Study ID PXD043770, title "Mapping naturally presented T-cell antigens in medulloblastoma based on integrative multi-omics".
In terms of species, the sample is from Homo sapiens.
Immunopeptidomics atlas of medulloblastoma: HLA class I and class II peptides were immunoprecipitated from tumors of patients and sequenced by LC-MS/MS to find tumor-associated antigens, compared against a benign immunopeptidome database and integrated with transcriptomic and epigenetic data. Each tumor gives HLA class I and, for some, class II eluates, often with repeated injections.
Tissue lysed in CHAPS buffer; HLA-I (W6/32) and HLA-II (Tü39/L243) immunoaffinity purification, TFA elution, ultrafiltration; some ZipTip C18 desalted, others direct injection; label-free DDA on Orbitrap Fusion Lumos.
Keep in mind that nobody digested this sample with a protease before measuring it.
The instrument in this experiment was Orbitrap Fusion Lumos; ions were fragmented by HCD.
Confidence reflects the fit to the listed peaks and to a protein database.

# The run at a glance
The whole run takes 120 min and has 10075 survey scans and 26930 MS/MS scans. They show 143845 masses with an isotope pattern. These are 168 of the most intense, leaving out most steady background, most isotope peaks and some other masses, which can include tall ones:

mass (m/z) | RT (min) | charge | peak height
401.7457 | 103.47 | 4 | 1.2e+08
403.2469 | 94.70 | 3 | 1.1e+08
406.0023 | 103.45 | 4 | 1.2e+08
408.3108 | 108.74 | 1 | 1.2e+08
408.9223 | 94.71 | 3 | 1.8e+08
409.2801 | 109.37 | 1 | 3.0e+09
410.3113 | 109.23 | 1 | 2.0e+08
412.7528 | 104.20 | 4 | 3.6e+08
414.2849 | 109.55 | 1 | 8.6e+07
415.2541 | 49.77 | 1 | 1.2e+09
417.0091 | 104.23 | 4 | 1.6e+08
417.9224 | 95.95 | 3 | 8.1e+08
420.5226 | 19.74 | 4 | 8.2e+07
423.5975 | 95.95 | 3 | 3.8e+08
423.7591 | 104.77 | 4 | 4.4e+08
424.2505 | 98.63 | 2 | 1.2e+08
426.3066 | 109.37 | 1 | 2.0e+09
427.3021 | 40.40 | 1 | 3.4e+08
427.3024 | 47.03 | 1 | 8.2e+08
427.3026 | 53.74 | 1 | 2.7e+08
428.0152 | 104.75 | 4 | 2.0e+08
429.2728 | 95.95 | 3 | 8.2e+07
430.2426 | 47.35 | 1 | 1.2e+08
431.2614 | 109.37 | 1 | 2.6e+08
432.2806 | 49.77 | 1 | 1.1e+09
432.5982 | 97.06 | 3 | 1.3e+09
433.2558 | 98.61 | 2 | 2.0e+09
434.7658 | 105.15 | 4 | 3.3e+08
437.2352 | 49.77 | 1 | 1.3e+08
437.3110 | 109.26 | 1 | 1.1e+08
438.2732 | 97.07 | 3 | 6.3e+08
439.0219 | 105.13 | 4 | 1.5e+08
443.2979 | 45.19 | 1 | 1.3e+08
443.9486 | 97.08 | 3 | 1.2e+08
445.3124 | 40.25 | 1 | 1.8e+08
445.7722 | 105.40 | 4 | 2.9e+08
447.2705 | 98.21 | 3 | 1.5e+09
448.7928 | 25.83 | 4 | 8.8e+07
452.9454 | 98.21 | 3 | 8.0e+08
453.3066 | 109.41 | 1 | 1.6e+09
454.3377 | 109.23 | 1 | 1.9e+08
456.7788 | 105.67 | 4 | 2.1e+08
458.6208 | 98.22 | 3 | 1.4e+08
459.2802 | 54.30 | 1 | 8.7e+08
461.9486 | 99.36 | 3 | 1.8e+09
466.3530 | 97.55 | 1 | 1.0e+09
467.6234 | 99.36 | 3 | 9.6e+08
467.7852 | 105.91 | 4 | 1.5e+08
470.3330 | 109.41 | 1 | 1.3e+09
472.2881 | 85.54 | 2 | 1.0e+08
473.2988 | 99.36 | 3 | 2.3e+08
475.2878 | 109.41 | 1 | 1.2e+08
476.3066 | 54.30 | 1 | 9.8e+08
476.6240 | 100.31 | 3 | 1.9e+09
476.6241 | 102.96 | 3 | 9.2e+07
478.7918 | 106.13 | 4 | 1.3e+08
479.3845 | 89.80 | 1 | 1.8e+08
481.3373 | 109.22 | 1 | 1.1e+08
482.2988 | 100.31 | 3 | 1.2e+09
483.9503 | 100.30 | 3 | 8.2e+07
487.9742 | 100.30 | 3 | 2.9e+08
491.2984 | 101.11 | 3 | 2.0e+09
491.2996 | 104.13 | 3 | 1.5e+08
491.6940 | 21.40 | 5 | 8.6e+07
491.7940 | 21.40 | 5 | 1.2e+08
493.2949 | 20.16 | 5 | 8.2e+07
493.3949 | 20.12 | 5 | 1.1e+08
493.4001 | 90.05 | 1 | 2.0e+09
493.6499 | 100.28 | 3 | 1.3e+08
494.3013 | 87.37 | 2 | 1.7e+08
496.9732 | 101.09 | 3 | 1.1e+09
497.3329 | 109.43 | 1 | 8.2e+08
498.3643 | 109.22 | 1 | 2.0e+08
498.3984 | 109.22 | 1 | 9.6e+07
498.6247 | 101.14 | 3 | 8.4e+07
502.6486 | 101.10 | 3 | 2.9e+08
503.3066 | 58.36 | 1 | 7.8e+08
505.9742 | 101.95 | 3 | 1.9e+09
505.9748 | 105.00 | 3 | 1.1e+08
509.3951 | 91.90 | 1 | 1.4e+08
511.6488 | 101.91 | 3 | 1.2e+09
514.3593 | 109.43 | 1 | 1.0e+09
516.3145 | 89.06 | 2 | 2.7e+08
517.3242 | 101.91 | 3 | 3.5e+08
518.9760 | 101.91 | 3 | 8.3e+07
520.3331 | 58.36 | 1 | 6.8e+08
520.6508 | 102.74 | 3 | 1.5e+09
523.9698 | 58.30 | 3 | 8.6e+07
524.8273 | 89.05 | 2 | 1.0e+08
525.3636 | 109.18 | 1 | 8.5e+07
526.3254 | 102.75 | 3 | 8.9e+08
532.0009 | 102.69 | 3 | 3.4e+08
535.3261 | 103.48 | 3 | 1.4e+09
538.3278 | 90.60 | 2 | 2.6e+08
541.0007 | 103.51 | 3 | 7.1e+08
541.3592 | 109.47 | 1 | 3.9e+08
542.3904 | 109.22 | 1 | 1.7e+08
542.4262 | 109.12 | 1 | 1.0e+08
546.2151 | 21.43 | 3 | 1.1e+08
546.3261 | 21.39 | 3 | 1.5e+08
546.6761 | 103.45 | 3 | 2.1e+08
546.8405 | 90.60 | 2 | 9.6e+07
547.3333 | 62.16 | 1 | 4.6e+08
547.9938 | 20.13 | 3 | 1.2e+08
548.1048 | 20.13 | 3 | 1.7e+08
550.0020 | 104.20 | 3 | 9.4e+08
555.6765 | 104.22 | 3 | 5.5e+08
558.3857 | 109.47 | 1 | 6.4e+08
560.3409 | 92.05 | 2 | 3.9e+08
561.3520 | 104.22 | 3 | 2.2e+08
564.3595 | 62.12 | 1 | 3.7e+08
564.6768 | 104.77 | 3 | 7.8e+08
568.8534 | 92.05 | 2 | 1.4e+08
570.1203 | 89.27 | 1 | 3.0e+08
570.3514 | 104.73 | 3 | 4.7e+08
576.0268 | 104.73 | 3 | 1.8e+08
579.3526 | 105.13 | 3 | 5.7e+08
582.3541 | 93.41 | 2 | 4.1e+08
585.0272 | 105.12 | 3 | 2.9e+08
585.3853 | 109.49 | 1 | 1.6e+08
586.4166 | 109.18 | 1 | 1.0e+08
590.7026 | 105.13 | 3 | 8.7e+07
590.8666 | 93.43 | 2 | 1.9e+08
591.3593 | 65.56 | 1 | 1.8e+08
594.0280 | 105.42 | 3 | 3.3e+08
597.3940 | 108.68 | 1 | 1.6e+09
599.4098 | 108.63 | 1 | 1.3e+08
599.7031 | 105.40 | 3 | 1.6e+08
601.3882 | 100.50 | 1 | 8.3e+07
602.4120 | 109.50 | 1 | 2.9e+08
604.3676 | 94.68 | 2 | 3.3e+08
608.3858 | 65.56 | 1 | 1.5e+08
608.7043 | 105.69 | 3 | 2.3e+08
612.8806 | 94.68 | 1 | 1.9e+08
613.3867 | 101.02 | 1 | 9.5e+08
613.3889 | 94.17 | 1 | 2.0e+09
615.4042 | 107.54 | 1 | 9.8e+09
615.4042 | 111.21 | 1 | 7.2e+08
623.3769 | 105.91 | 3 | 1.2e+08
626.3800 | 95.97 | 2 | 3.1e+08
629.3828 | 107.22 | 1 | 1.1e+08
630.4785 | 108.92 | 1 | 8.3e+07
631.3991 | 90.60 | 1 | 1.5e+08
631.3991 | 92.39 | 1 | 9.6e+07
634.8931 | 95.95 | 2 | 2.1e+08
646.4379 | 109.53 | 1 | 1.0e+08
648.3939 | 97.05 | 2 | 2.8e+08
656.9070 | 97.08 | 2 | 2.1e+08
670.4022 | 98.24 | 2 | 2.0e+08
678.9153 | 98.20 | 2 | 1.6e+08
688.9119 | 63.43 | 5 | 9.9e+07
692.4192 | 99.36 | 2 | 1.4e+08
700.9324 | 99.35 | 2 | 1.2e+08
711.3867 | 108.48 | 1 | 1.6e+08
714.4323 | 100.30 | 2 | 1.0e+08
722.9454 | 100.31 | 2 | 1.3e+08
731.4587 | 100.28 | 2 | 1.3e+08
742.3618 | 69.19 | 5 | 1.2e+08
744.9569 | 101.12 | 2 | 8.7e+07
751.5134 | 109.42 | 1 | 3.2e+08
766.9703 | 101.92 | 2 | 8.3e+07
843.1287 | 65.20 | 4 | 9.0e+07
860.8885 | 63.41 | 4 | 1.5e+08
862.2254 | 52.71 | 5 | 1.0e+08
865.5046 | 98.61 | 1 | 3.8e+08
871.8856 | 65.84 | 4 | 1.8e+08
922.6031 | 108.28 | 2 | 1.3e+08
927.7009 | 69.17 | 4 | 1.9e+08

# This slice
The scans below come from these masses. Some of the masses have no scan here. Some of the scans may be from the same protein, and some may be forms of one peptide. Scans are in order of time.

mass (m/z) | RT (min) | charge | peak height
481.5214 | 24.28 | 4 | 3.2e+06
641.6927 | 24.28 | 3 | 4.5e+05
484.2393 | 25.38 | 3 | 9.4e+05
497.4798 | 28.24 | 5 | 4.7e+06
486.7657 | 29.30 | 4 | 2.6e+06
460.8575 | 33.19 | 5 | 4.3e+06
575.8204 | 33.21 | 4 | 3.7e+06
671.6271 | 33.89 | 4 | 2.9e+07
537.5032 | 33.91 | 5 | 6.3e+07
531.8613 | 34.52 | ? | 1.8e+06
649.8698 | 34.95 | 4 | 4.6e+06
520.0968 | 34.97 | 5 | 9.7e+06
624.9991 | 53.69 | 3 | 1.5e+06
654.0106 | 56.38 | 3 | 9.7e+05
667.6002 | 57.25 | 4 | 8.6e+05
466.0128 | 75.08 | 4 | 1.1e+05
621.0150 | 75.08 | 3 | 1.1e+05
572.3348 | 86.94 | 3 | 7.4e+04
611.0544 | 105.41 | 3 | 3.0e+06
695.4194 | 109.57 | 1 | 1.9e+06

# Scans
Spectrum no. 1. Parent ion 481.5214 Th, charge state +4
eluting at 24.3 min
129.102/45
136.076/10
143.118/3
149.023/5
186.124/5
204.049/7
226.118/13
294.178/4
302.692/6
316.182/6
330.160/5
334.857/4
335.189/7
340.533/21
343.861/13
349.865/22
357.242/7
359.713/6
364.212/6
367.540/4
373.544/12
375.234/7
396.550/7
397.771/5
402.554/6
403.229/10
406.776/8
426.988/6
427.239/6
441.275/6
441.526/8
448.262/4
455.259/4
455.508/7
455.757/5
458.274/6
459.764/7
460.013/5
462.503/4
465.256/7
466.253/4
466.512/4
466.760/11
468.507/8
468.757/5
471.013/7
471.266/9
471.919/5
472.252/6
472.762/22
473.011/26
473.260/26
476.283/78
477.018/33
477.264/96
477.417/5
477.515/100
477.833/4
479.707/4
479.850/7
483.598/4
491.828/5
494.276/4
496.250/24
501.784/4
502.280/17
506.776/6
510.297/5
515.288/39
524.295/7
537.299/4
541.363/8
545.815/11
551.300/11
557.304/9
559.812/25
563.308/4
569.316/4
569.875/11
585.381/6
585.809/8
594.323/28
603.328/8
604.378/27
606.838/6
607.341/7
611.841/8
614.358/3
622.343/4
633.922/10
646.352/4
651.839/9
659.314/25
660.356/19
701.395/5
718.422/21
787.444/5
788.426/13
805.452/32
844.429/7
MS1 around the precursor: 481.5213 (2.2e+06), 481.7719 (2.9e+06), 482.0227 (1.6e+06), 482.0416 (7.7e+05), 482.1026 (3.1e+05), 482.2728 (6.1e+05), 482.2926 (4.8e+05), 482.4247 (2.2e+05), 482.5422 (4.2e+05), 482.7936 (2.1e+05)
Identified fragments: 136.08 (Y immonium), 294.18 (y5-NH3(2+)), 302.69 (y5(2+)), 316.18 (b7(3+)), 349.87 (b8(3+)), 359.71 (y6(2+)), 373.54 (b9(3+)), 375.23 (y3), 402.55 (b10(3+)), 403.23 (y7(2+)), 458.27 (y4-H2O), 465.26 (b7-NH3(2+)), 476.28 (y4), 477.02 (precursor-H2O(4+)), 477.26 (precursor-NH3(4+)), 477.52 (precursor-NH3(4+) M+1), 515.29 (b8-H2O(2+)), 524.30 (b8(2+)), 551.30 (b9-NH3(2+)), 559.81 (b9(2+)), 594.32 (b10-H2O(2+)), 603.33 (b10(2+)), 604.38 (y5), 651.84 (b11-NH3(2+)), 701.40 (y6-NH3), 718.42 (y6), 787.44 (y7-H2O), 788.43 (y7-NH3), 805.45 (y7)
Match: RRRLSYNTASNKTRLS
Est. probability: 90%
Protein: Large ribosomal subunit protein eL34 (RPL34, P49207)
Probably mixed in: AKRTKKVGIVGKYGTRY (4+, m/z 482.04): 496.25 (y4), 585.38 (b5), 659.31 (y5), 844.43 (y7)

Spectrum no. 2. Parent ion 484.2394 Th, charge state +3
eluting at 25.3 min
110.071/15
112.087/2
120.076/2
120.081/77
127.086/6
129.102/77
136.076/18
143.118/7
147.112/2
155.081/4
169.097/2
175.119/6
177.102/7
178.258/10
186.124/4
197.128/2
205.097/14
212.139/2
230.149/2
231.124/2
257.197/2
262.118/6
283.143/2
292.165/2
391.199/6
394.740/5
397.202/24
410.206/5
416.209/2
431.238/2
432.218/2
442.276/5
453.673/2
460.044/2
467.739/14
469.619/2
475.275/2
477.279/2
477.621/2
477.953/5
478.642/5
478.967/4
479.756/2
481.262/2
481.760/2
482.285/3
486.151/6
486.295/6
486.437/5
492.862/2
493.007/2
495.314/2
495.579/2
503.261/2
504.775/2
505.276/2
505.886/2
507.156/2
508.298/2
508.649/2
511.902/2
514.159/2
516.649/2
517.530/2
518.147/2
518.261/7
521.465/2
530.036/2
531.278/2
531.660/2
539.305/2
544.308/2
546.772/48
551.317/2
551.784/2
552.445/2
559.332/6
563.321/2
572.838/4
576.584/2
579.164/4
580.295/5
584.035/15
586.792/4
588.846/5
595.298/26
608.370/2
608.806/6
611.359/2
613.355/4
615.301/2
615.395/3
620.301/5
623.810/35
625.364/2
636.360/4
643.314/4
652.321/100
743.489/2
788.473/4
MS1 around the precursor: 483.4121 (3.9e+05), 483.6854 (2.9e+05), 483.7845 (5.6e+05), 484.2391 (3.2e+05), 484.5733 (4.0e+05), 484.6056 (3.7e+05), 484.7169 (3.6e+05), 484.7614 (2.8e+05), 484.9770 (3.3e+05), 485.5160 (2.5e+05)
Identified fragments: 112.09 (R-NH3 immonium), 120.08 (F immonium), 127.09 (GP-CO internal), 155.08 (GP internal), 177.10 (a2), 205.10 (b2), 262.12 (b3), 397.20 (y12(3+)), 416.21 (b9(2+)), 432.22 (y8(2+)), 467.74 (y9(2+)), 518.26 (y10(2+)), 546.77 (y11(2+)), 595.30 (y12(2+)), 615.30 (y13-NH3(2+)), 620.30 (y6), 623.81 (y13(2+)), 643.31 (y14-H2O(2+)), 652.32 (y14(2+))
Match: FGGPGTASRPSSSRS
Est. probability: 99%
Protein: Vimentin (VIM, P08670)

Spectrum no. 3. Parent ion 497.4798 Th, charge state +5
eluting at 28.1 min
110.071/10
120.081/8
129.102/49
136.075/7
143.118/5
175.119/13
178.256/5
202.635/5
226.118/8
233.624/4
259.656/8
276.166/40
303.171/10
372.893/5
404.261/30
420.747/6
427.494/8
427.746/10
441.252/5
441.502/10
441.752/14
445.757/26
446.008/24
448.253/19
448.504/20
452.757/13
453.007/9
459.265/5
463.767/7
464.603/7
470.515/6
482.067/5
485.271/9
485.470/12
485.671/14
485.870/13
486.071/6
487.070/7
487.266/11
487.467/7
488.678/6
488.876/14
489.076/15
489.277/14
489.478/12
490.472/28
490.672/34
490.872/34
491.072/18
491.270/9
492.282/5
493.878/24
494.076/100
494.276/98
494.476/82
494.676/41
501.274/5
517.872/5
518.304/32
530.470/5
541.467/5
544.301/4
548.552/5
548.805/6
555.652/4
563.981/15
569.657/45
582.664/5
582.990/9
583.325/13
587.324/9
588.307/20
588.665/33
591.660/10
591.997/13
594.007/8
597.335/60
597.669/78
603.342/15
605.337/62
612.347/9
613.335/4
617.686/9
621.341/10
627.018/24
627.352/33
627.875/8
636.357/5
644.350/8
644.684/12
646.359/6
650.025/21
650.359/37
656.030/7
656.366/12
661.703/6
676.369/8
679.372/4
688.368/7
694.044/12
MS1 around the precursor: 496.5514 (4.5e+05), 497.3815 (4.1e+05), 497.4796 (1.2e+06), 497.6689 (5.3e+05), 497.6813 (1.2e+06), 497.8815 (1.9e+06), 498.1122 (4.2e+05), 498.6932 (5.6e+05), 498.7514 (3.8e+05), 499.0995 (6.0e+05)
Identified fragments: 136.08 (Y immonium), 175.12 (y1), 202.64 (y3(2+)), 259.66 (y4(2+)), 276.17 (y2), 303.17 (y5(2+)), 404.26 (y3), 459.27 (b7(2+)), 493.88 (precursor-H2O(5+)), 494.08 (precursor-NH3(5+)), 494.28 (precursor-NH3(5+) M+1), 494.48 (precursor-NH3(5+) M+2), 494.68 (precursor-NH3(5+) M+3), 501.27 (y4-NH3), 518.30 (y4), 569.66 (b13(3+)), 587.32 (y5-H2O), 588.31 (y5-NH3), 603.34 (b14(3+)), 605.34 (y5), 627.02 (b15(3+)), 627.35 (b15(3+) M+1), 656.03 (b16(3+)), 656.37 (b16(3+) M+1), 676.37 (y6), 694.04 (b17(3+))
Match: VQRLTYRRRLSYNTASNKTR
Est. probability: 90%
Protein: Large ribosomal subunit protein eL34 (RPL34, P49207)

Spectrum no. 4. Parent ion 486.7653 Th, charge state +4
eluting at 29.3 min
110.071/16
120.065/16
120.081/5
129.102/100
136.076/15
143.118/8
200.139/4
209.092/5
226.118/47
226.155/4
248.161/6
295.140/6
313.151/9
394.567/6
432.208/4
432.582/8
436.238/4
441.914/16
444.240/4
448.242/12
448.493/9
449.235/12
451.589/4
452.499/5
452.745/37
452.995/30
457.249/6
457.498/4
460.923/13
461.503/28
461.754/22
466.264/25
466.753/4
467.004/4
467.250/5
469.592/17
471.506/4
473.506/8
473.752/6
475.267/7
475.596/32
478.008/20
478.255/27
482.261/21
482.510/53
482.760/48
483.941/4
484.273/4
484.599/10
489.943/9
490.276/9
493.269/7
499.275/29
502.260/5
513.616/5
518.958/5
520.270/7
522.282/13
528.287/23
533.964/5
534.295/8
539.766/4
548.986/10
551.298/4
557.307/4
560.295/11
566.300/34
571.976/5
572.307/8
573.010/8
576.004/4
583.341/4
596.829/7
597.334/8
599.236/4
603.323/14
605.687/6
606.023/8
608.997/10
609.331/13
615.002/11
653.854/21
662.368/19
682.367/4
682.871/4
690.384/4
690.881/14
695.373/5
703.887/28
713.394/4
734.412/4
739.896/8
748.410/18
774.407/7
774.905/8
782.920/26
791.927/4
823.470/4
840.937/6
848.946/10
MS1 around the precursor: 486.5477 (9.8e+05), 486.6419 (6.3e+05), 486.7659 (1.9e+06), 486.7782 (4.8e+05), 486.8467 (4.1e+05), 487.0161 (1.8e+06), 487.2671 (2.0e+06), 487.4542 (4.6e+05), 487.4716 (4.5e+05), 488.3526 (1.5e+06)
Identified fragments: 120.07 (y1), 136.08 (Y immonium), 248.16 (y2), 432.21 (y4-NH3), 441.91 (b10(3+)), 449.24 (y4), 475.60 (b11(3+)), 482.26 (precursor-H2O(4+)), 482.51 (precursor-NH3(4+)), 482.76 (precursor-NH3(4+) M+1), 499.28 (b12(3+)), 502.26 (y5-H2O), 520.27 (y5), 528.29 (b13(3+)), 566.30 (b14(3+)), 596.83 (b9-NH3(2+)), 597.33 (b9-NH3(2+) M+1), 609.00 (b15(3+)), 609.33 (b15(3+) M+1), 653.85 (b10-NH3(2+)), 662.37 (b10(2+)), 703.89 (b11-H2O(2+)), 739.90 (b12-NH3(2+)), 748.41 (b12(2+)), 782.92 (b13-H2O(2+)), 791.93 (b13(2+)), 848.95 (b14(2+))
Match: LTYRRRLSYNTASNKT
Est. probability: 90%
Protein: Large ribosomal subunit protein eL34 (RPL34, P49207)

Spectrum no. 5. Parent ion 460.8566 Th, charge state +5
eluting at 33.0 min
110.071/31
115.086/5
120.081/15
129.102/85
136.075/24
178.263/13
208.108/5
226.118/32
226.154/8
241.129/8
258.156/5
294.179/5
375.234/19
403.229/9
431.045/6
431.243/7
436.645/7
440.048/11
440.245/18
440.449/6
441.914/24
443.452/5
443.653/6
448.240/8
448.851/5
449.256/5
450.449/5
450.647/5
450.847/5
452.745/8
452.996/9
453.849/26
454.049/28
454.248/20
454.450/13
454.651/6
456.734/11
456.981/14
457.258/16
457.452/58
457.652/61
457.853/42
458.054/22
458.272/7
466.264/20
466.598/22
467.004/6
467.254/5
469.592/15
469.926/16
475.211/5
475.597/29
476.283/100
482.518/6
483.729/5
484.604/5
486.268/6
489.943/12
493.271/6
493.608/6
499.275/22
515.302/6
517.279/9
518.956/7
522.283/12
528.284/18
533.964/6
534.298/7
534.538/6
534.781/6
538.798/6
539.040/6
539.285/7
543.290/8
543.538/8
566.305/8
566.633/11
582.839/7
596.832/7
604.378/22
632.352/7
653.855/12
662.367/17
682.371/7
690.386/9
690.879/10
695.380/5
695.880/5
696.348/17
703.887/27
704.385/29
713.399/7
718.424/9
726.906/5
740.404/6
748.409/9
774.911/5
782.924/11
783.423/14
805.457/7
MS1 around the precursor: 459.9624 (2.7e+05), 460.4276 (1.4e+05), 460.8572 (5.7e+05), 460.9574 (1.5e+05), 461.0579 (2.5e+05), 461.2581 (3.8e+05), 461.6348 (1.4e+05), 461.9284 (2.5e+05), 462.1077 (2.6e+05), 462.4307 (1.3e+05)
Against scan 4, the neutral mass is about 356.21 Da heavier. Recurring here: that scan's b10(2+), b10(3+), b11(3+), b12(2+), b12(3+), b13(3+) and b14(3+). Shifted by that mass: scan 4's y1 to 476.28 (y4 here), y2 to 604.38 (y5 here), y4 to 805.46 (y7 here).
Identified fragments: 136.08 (Y immonium), 294.18 (y5-NH3(2+)), 375.23 (y3), 403.23 (y7(2+)), 441.91 (b10(3+)), 457.26 (precursor-H2O(5+)), 457.45 (precursor-NH3(5+)), 457.65 (precursor-NH3(5+) M+1), 457.85 (precursor-NH3(5+) M+2), 458.05 (precursor-NH3(5+) M+3), 458.27 (y4-H2O), 475.60 (b11(3+)), 476.28 (y4), 499.28 (b12(3+)), 515.30 (b8-NH3(2+)), 517.28 (b4-NH3), 528.28 (b13(3+)), 534.30 (b4), 566.31 (b14(3+)), 596.83 (b9-NH3(2+)), 604.38 (y5), 653.86 (b10-NH3(2+)), 662.37 (b10(2+)), 703.89 (b11-H2O(2+)), 704.39 (b11-NH3(2+)), 718.42 (y6), 748.41 (b12(2+)), 782.92 (b13-H2O(2+)), 783.42 (b13-H2O(2+) M+1), 805.46 (y7)
Match: LTYRRRLSYNTASNKTRLS
Est. probability: 90%
Protein: Large ribosomal subunit protein eL34 (RPL34, P49207)

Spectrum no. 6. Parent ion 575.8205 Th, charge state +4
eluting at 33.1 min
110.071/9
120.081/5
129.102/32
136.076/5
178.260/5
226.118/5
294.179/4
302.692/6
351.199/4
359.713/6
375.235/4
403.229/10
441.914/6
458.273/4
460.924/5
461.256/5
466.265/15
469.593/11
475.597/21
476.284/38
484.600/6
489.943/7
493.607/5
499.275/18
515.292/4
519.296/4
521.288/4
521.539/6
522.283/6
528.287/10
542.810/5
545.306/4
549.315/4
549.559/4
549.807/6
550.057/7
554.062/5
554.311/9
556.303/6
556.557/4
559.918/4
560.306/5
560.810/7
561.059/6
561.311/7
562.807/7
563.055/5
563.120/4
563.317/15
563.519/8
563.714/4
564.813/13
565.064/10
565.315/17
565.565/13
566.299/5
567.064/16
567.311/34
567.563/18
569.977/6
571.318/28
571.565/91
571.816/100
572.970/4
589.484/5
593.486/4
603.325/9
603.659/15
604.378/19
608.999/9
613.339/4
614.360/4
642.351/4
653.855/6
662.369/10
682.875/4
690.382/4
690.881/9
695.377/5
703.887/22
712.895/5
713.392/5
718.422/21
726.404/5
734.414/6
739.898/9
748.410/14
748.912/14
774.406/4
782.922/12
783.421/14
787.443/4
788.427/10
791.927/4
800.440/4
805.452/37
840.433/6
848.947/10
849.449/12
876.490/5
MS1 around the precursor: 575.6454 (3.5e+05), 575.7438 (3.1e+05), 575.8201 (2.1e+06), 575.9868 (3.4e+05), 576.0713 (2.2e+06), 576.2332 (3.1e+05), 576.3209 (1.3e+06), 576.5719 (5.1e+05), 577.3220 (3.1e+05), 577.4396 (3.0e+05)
Same neutral mass as scan 5, at another charge and at about the same time. The peaks in common include that scan's b13(3+), b14(3+), y3, y4, y5, y6, y7 and y7(2+).
Identified fragments: 136.08 (Y immonium), 294.18 (y5-NH3(2+)), 302.69 (y5(2+)), 351.20 (y6-NH3(2+)), 359.71 (y6(2+)), 375.24 (y3), 403.23 (y7(2+)), 441.91 (b10(3+)), 458.27 (y4-H2O), 475.60 (b11(3+)), 476.28 (y4), 499.28 (b12(3+)), 522.28 (y17(4+)), 528.29 (b13(3+)), 566.30 (b14(3+)), 571.32 (precursor-H2O(4+)), 571.57 (precursor-NH3(4+)), 571.82 (precursor-NH3(4+) M+1), 604.38 (y5), 609.00 (b15(3+)), 653.86 (b10-NH3(2+)), 662.37 (b10(2+)), 703.89 (b11-H2O(2+)), 712.90 (b11(2+)), 713.39 (b11(2+) M+1), 718.42 (y6), 739.90 (b12-NH3(2+)), 748.41 (b12(2+)), 748.91 (b12(2+) M+1), 782.92 (b13-H2O(2+)), 783.42 (b13-H2O(2+) M+1), 787.44 (y7-H2O), 788.43 (y7-NH3), 791.93 (b13(2+)), 805.45 (y7), 840.43 (b14-NH3(2+)), 848.95 (b14(2+)), 849.45 (b14(2+) M+1), 876.49 (y8)
Match: LTYRRRLSYNTASNKTRLS
Est. probability: 90%
Protein: Large ribosomal subunit protein eL34 (RPL34, P49207)

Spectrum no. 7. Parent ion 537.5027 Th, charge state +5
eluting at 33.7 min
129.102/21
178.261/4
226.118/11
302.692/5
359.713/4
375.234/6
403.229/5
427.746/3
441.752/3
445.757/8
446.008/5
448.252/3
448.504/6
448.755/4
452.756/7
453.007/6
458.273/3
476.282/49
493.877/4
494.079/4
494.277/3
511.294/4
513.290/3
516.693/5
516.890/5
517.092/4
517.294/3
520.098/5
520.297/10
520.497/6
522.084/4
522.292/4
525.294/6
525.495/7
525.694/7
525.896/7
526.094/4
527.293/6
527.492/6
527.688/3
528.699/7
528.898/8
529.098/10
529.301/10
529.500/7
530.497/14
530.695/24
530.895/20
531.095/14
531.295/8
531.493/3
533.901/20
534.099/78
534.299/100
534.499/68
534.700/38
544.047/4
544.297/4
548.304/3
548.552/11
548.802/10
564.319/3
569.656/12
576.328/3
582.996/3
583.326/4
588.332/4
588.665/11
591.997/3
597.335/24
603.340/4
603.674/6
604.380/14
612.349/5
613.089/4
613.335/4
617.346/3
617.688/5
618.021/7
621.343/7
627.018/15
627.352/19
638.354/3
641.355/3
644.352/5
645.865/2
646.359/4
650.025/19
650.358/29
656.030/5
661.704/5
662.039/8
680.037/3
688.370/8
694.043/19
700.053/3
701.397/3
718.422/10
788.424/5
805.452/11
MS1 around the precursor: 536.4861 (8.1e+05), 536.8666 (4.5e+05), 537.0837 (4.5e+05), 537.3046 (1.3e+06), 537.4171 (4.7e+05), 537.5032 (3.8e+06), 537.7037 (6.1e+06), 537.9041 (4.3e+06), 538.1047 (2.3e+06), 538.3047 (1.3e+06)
Compared with scan 3, this peptide measures about 200.11 Da heavier. Recurring here: that scan's b13(3+), b14(3+), b15(3+), b16(3+) and b17(3+). Moved by the same mass, divided by the ion's charge: that scan's y1 to 375.23 (y3 here), y2 to 476.28 (y4 here), y3 to 604.38 (y5 here), y3(2+) to 302.69 (y5(2+) here), y4 to 718.42 (y6 here).
Identified fragments: 302.69 (y5(2+)), 359.71 (y6(2+)), 375.23 (y3), 403.23 (y7(2+)), 458.27 (y4-H2O), 476.28 (y4), 533.90 (precursor-H2O(5+)), 534.10 (precursor-NH3(5+)), 534.30 (precursor-NH3(5+) M+1), 534.50 (precursor-NH3(5+) M+2), 534.70 (precursor-NH3(5+) M+3), 569.66 (b13(3+)), 603.34 (b14(3+)), 603.67 (b14(3+) M+1), 604.38 (y5), 627.02 (b15(3+)), 627.35 (b15(3+) M+1), 656.03 (b16(3+)), 694.04 (b17(3+)), 701.40 (y6-NH3), 718.42 (y6), 788.42 (y7-NH3), 805.45 (y7)
Match: VQRLTYRRRLSYNTASNKTRLS
Est. probability: 90%
Protein: Large ribosomal subunit protein eL34 (RPL34, P49207)

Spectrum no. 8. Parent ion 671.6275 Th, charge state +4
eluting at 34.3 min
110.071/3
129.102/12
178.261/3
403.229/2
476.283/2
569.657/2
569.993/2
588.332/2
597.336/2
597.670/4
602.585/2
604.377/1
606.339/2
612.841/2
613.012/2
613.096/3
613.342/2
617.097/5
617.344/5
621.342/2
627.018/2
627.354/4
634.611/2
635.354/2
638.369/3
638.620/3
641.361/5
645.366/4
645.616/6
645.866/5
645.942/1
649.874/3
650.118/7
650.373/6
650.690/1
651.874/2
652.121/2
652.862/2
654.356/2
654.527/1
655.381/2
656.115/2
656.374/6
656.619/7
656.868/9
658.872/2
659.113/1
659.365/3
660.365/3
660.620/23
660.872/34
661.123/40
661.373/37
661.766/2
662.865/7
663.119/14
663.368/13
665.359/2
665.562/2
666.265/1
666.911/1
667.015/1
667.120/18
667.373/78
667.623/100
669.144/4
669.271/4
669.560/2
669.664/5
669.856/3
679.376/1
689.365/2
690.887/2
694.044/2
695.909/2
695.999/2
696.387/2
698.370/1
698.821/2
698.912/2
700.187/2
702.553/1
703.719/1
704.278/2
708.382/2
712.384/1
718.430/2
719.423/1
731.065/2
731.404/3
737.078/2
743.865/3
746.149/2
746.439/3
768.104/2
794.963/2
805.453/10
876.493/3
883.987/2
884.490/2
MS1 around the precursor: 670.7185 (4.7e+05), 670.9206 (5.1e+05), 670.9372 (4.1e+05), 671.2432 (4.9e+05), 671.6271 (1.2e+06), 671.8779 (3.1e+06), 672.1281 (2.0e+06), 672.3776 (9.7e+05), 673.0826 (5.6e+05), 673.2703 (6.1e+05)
The same neutral mass as scan 7, at another charge. Recurring here: scan 7's b13(3+), b15(3+), b17(3+), y4, y5, y7 and y7(2+).
Identified fragments: 403.23 (y7(2+)), 476.28 (y4), 569.66 (b13(3+)), 569.99 (b13(3+) M+1), 604.38 (y5), 627.02 (b15(3+)), 667.12 (precursor-H2O(4+)), 667.37 (precursor-NH3(4+)), 667.62 (precursor-NH3(4+) M+1), 694.04 (b17(3+)), 805.45 (y7), 876.49 (y8), 883.99 (y15(2+)), 884.49 (y15(2+) M+1)
Match: VQRLTYRRRLSYNTASNKTRLS
Est. probability: 90%
Protein: Large ribosomal subunit protein eL34 (RPL34, P49207)

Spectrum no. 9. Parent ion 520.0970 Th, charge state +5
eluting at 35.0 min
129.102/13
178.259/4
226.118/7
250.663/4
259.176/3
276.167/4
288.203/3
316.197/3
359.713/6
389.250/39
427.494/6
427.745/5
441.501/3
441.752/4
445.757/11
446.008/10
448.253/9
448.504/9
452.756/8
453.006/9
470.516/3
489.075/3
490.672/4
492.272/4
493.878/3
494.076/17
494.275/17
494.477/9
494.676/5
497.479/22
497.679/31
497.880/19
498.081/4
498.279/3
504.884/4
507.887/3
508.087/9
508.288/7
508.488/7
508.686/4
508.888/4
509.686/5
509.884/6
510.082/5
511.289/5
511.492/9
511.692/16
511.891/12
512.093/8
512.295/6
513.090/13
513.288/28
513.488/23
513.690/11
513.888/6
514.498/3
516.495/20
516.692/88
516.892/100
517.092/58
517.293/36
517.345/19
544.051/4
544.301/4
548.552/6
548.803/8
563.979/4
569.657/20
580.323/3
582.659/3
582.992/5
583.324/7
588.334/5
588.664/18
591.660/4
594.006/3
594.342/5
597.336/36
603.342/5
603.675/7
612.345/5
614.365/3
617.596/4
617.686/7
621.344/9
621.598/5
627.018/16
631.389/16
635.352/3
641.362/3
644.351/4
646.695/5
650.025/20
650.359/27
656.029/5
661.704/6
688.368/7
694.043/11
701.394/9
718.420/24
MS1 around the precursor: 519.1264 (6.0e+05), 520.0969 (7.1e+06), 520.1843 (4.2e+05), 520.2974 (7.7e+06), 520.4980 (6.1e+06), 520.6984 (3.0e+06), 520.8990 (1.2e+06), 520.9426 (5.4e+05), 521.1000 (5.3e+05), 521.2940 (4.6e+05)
Against scan 7, this peptide measures about 87.03 Da lighter. Recurring here: that scan's b13(3+), b14(3+), b15(3+), b16(3+) and b17(3+). Moved by the same mass, divided by the ion's charge: that scan's y3 to 288.20 (y2 here), y4 to 389.25 (y3 here), y5 to 517.35 (y4 here), y5(2+) to 259.18 (y4(2+) here), y6 to 631.39 (y5 here).
Identified fragments: 250.66 (y4-NH3(2+)), 259.18 (y4(2+)), 288.20 (y2), 316.20 (y5(2+)), 359.71 (y6(2+)), 389.25 (y3), 445.76 (y8(2+)), 516.50 (precursor-H2O(5+)), 516.69 (precursor-NH3(5+)), 516.89 (precursor-NH3(5+) M+1), 517.09 (precursor-NH3(5+) M+2), 517.29 (precursor-NH3(5+) M+3), 517.35 (y4), 569.66 (b13(3+)), 603.34 (b14(3+)), 603.68 (b14(3+) M+1), 614.37 (y5-NH3), 627.02 (b15(3+)), 631.39 (y5), 656.03 (b16(3+)), 694.04 (b17(3+)), 701.39 (y6-NH3), 718.42 (y6)
Match: VQRLTYRRRLSYNTASNKTRL
Est. probability: 90%
Protein: Large ribosomal subunit protein eL34 (RPL34, P49207)

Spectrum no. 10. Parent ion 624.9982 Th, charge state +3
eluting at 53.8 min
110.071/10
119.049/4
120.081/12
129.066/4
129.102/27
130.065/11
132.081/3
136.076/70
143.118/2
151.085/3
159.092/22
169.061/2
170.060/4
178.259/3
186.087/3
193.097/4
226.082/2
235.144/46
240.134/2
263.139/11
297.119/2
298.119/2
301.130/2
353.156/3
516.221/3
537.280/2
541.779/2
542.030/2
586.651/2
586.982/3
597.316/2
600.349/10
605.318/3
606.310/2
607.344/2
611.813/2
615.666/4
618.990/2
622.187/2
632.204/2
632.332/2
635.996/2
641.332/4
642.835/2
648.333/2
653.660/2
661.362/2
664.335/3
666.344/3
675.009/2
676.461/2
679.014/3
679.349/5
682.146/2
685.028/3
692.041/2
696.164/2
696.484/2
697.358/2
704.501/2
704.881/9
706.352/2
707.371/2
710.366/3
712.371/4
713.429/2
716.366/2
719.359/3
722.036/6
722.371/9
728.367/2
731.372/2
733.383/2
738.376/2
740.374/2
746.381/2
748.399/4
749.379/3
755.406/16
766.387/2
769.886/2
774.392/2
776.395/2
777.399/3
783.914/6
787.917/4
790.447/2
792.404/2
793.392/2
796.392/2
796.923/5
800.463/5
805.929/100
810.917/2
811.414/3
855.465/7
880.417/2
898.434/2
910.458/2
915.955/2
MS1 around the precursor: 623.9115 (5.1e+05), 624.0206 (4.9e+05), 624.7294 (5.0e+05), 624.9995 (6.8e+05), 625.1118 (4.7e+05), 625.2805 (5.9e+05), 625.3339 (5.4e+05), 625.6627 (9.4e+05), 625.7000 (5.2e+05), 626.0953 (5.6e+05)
Identified fragments: 136.08 (Y immonium), 235.14 (a2), 263.14 (b2), 600.35 (y6), 618.99 (precursor-H2O(3+)), 661.36 (y12(2+)), 704.88 (y13(2+)), 713.43 (y7), 755.41 (y14(2+)), 796.92 (y15-H2O(2+)), 800.46 (y8), 805.93 (y15(2+)), 855.47 (y16(2+)), 910.46 (b8)
Match: YVTTSTRTYSLGSALRP
Est. probability: 99%
Protein: Vimentin (VIM, P08670)

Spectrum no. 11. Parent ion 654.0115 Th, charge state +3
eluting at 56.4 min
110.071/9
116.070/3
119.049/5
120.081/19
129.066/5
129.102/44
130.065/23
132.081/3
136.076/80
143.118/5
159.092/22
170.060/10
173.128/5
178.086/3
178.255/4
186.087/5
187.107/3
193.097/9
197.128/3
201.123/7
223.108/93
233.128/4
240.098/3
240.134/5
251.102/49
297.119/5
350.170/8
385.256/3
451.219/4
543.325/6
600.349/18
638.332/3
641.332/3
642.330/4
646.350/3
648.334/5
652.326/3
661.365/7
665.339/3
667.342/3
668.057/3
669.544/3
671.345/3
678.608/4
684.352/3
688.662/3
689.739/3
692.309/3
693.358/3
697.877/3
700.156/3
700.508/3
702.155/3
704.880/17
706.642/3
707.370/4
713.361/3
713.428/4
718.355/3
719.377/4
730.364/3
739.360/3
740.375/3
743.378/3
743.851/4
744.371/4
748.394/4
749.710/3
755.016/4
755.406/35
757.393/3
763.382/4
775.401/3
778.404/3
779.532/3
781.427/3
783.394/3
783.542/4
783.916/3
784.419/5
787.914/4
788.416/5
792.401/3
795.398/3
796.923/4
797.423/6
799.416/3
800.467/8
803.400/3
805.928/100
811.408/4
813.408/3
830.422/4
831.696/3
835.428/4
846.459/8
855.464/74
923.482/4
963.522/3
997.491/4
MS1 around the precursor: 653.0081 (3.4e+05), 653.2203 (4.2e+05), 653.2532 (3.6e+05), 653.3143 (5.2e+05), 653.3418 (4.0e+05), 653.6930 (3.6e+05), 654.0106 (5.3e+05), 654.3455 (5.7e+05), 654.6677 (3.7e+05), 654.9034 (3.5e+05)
Compared with scan 10, the neutral mass is about 87.04 Da heavier. Recurring here: that scan's y6, y7, y8, y12(2+), y13(2+), y14(2+), y15(2+) and y16(2+). Moved by the same mass: scan 10's b2 to 350.17 (b3 here), b8 to 997.49 (b9 here).
Identified fragments: 116.07 (y1), 136.08 (Y immonium), 173.13 (VT-CO internal), 201.12 (VT internal), 223.11 (a2), 251.10 (b2), 350.17 (b3), 385.26 (y3), 451.22 (b4), 543.33 (y5), 600.35 (y6), 648.33 (precursor-NH3(3+)), 661.37 (y12(2+)), 704.88 (y13(2+)), 713.43 (y7), 755.41 (y14(2+)), 796.92 (y15-H2O(2+)), 797.42 (y15-NH3(2+)), 800.47 (y8), 805.93 (y15(2+)), 846.46 (y16-H2O(2+)), 855.46 (y16(2+)), 963.52 (y9), 997.49 (b9)
Match: SYVTTSTRTYSLGSALRP
Est. probability: 99%
Protein: Vimentin (VIM, P08670)

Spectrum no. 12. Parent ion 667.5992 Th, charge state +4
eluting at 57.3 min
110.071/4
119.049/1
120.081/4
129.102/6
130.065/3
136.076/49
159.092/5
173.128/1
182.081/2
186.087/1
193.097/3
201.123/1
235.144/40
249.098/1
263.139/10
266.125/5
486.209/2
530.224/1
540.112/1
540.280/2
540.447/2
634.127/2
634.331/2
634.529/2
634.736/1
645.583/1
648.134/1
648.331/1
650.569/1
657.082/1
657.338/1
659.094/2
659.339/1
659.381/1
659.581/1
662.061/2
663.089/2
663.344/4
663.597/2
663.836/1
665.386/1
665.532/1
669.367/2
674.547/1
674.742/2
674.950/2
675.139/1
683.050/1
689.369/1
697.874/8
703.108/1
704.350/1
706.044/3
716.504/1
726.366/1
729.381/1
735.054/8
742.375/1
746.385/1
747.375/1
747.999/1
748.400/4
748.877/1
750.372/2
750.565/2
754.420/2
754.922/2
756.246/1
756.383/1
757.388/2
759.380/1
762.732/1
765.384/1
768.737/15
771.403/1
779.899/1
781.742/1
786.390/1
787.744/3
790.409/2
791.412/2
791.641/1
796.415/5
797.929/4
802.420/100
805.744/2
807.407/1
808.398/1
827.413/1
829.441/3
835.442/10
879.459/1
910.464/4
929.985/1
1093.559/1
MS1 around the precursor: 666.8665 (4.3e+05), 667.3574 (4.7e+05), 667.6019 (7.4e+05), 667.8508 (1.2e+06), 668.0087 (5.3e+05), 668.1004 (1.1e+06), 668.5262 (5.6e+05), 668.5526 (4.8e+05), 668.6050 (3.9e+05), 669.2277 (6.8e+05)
Identified fragments: 136.08 (Y immonium), 173.13 (VT-CO internal), 182.08 (y1), 201.12 (VT internal), 235.14 (a2), 263.14 (b2), 663.34 (precursor-NH3(4+)), 663.60 (precursor-NH3(4+) M+1), 669.37 (y12(2+)), 697.87 (y13(2+)), 706.04 (y19(3+)), 735.05 (y20(3+)), 754.42 (y14(2+)), 754.92 (y14(2+) M+1), 762.73 (b21(3+)), 768.74 (y21(3+)), 791.41 (b7-H2O), 797.93 (y15(2+)), 802.42 (y22(3+)), 829.44 (b23(3+)), 835.44 (y23(3+)), 879.46 (b16(2+)), 910.46 (b8), 929.99 (y17(2+)), 1093.56 (y20-NH3(2+))
Match: YVTTSTRTYSLGSALRPSTSRSLY
Est. probability: 99%
Protein: Vimentin (VIM, P08670)

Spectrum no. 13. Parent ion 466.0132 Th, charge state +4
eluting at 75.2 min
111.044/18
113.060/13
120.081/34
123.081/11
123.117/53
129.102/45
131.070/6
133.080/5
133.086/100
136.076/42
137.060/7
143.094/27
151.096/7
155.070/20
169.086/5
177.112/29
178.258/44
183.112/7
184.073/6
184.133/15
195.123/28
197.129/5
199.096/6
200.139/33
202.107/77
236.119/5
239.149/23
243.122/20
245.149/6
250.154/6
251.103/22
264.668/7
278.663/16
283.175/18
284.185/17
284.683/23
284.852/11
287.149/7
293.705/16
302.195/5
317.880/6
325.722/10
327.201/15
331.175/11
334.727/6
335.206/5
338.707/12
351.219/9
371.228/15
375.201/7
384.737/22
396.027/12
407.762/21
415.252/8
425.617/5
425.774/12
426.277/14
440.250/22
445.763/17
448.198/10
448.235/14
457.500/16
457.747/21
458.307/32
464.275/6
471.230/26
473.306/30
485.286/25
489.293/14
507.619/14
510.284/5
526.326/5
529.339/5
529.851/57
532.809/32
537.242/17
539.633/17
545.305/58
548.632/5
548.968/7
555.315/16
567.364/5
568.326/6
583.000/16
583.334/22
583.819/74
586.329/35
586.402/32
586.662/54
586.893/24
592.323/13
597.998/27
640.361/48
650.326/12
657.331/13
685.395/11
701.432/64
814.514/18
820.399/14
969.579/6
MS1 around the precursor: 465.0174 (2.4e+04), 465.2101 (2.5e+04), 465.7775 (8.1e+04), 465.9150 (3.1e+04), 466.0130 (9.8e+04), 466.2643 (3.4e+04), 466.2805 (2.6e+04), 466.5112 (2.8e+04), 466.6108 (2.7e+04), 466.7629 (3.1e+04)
Identified fragments: 136.08 (Y immonium), 200.14 (a2), 293.71 (y5(2+)), 351.22 (y6(2+)), 407.76 (y7(2+)), 458.31 (y4), 489.29 (y8(2+)), 532.81 (y9(2+)), 545.31 (y14(3+)), 568.33 (y10(2+)), 583.00 (y15(3+)), 583.33 (y15(3+) M+1), 586.40 (y5), 701.43 (y6), 814.51 (y7)
Match: NLNDRLASYLDKVRAL
Est. probability: 99%
Protein: Keratin, type I cytoskeletal 14 (KRT14, P02533) (or a close relative), a common contaminant

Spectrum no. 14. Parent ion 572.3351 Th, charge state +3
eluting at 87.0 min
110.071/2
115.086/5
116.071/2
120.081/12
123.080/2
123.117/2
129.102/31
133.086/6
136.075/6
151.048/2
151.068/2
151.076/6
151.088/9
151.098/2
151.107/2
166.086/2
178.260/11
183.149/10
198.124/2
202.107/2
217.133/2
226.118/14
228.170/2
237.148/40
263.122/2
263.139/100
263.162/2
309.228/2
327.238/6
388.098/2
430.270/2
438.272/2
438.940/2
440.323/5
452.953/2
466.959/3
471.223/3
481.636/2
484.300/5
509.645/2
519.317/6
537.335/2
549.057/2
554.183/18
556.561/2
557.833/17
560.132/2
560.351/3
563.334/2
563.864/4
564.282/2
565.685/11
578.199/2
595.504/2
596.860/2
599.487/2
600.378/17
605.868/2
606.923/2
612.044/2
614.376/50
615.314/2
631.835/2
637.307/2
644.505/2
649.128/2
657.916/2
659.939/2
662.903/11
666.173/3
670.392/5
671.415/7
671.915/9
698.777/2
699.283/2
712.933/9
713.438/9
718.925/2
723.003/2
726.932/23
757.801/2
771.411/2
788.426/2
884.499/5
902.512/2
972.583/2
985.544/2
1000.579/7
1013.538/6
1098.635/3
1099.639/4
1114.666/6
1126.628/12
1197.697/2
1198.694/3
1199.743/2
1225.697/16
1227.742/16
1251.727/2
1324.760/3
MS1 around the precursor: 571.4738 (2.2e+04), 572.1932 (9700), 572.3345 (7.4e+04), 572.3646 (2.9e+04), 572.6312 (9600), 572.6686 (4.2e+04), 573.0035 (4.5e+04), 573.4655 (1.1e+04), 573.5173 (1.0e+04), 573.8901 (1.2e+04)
Identified fragments: 120.08 (F immonium), 166.09 (y1), 228.17 (b2), 263.14 (y2), 309.23 (b3-H2O), 327.24 (b3), 440.32 (b4), 471.22 (y4-NH3), 484.30 (b8(2+)), 557.83 (b9(2+)), 605.87 (b10-NH3(2+)), 614.38 (b10(2+)), 662.90 (b11(2+)), 726.93 (b12(2+)), 1114.67 (b9), 1199.74 (a10), 1227.74 (b10)
Match: KVVLELERFLPQPF
Est. probability: 99%
Protein: N-acylethanolamine-hydrolyzing acid amidase (NAAA, Q02083)

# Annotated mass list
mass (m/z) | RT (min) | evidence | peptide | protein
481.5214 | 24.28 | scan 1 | RRRLSYNTASNKTRLS | RPL34
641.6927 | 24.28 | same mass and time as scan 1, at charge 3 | RRRLSYNTASNKTRLS | RPL34
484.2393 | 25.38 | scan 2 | FGGPGTASRPSSSRS | VIM
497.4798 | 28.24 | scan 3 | VQRLTYRRRLSYNTASNKTR | RPL34
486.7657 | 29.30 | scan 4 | LTYRRRLSYNTASNKT | RPL34
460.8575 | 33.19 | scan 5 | LTYRRRLSYNTASNKTRLS | RPL34
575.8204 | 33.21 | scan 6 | LTYRRRLSYNTASNKTRLS | RPL34
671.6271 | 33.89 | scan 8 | VQRLTYRRRLSYNTASNKTRLS | RPL34
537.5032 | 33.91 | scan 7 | VQRLTYRRRLSYNTASNKTRLS | RPL34
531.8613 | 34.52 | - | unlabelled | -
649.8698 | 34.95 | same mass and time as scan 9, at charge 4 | VQRLTYRRRLSYNTASNKTRL | RPL34
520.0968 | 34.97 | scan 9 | VQRLTYRRRLSYNTASNKTRL | RPL34
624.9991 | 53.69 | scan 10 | YVTTSTRTYSLGSALRP | VIM
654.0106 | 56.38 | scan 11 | SYVTTSTRTYSLGSALRP | VIM
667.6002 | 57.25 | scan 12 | YVTTSTRTYSLGSALRPSTSRSLY | VIM
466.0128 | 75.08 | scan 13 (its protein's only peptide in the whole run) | NLNDRLASYLDKVRAL | KRT14 (or a close relative), a contaminant (rests on one peptide)
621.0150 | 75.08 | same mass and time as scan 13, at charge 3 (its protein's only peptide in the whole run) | NLNDRLASYLDKVRAL | KRT14 (or a close relative), a contaminant (rests on one peptide)
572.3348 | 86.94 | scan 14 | KVVLELERFLPQPF | NAAA
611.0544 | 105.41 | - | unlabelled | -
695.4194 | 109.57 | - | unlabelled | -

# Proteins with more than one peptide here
- Scans 1, 3, 4, 5, 6, 7, 8 and 9: 6 peptides of Large ribosomal subunit protein eL34 (RPL34, P49207). These scans cover residues 2-23 of its 117 residues.
- Scans 2, 10, 11 and 12: 4 peptides of Vimentin (VIM, P08670). These scans cover residues 15-53 of its 466 residues.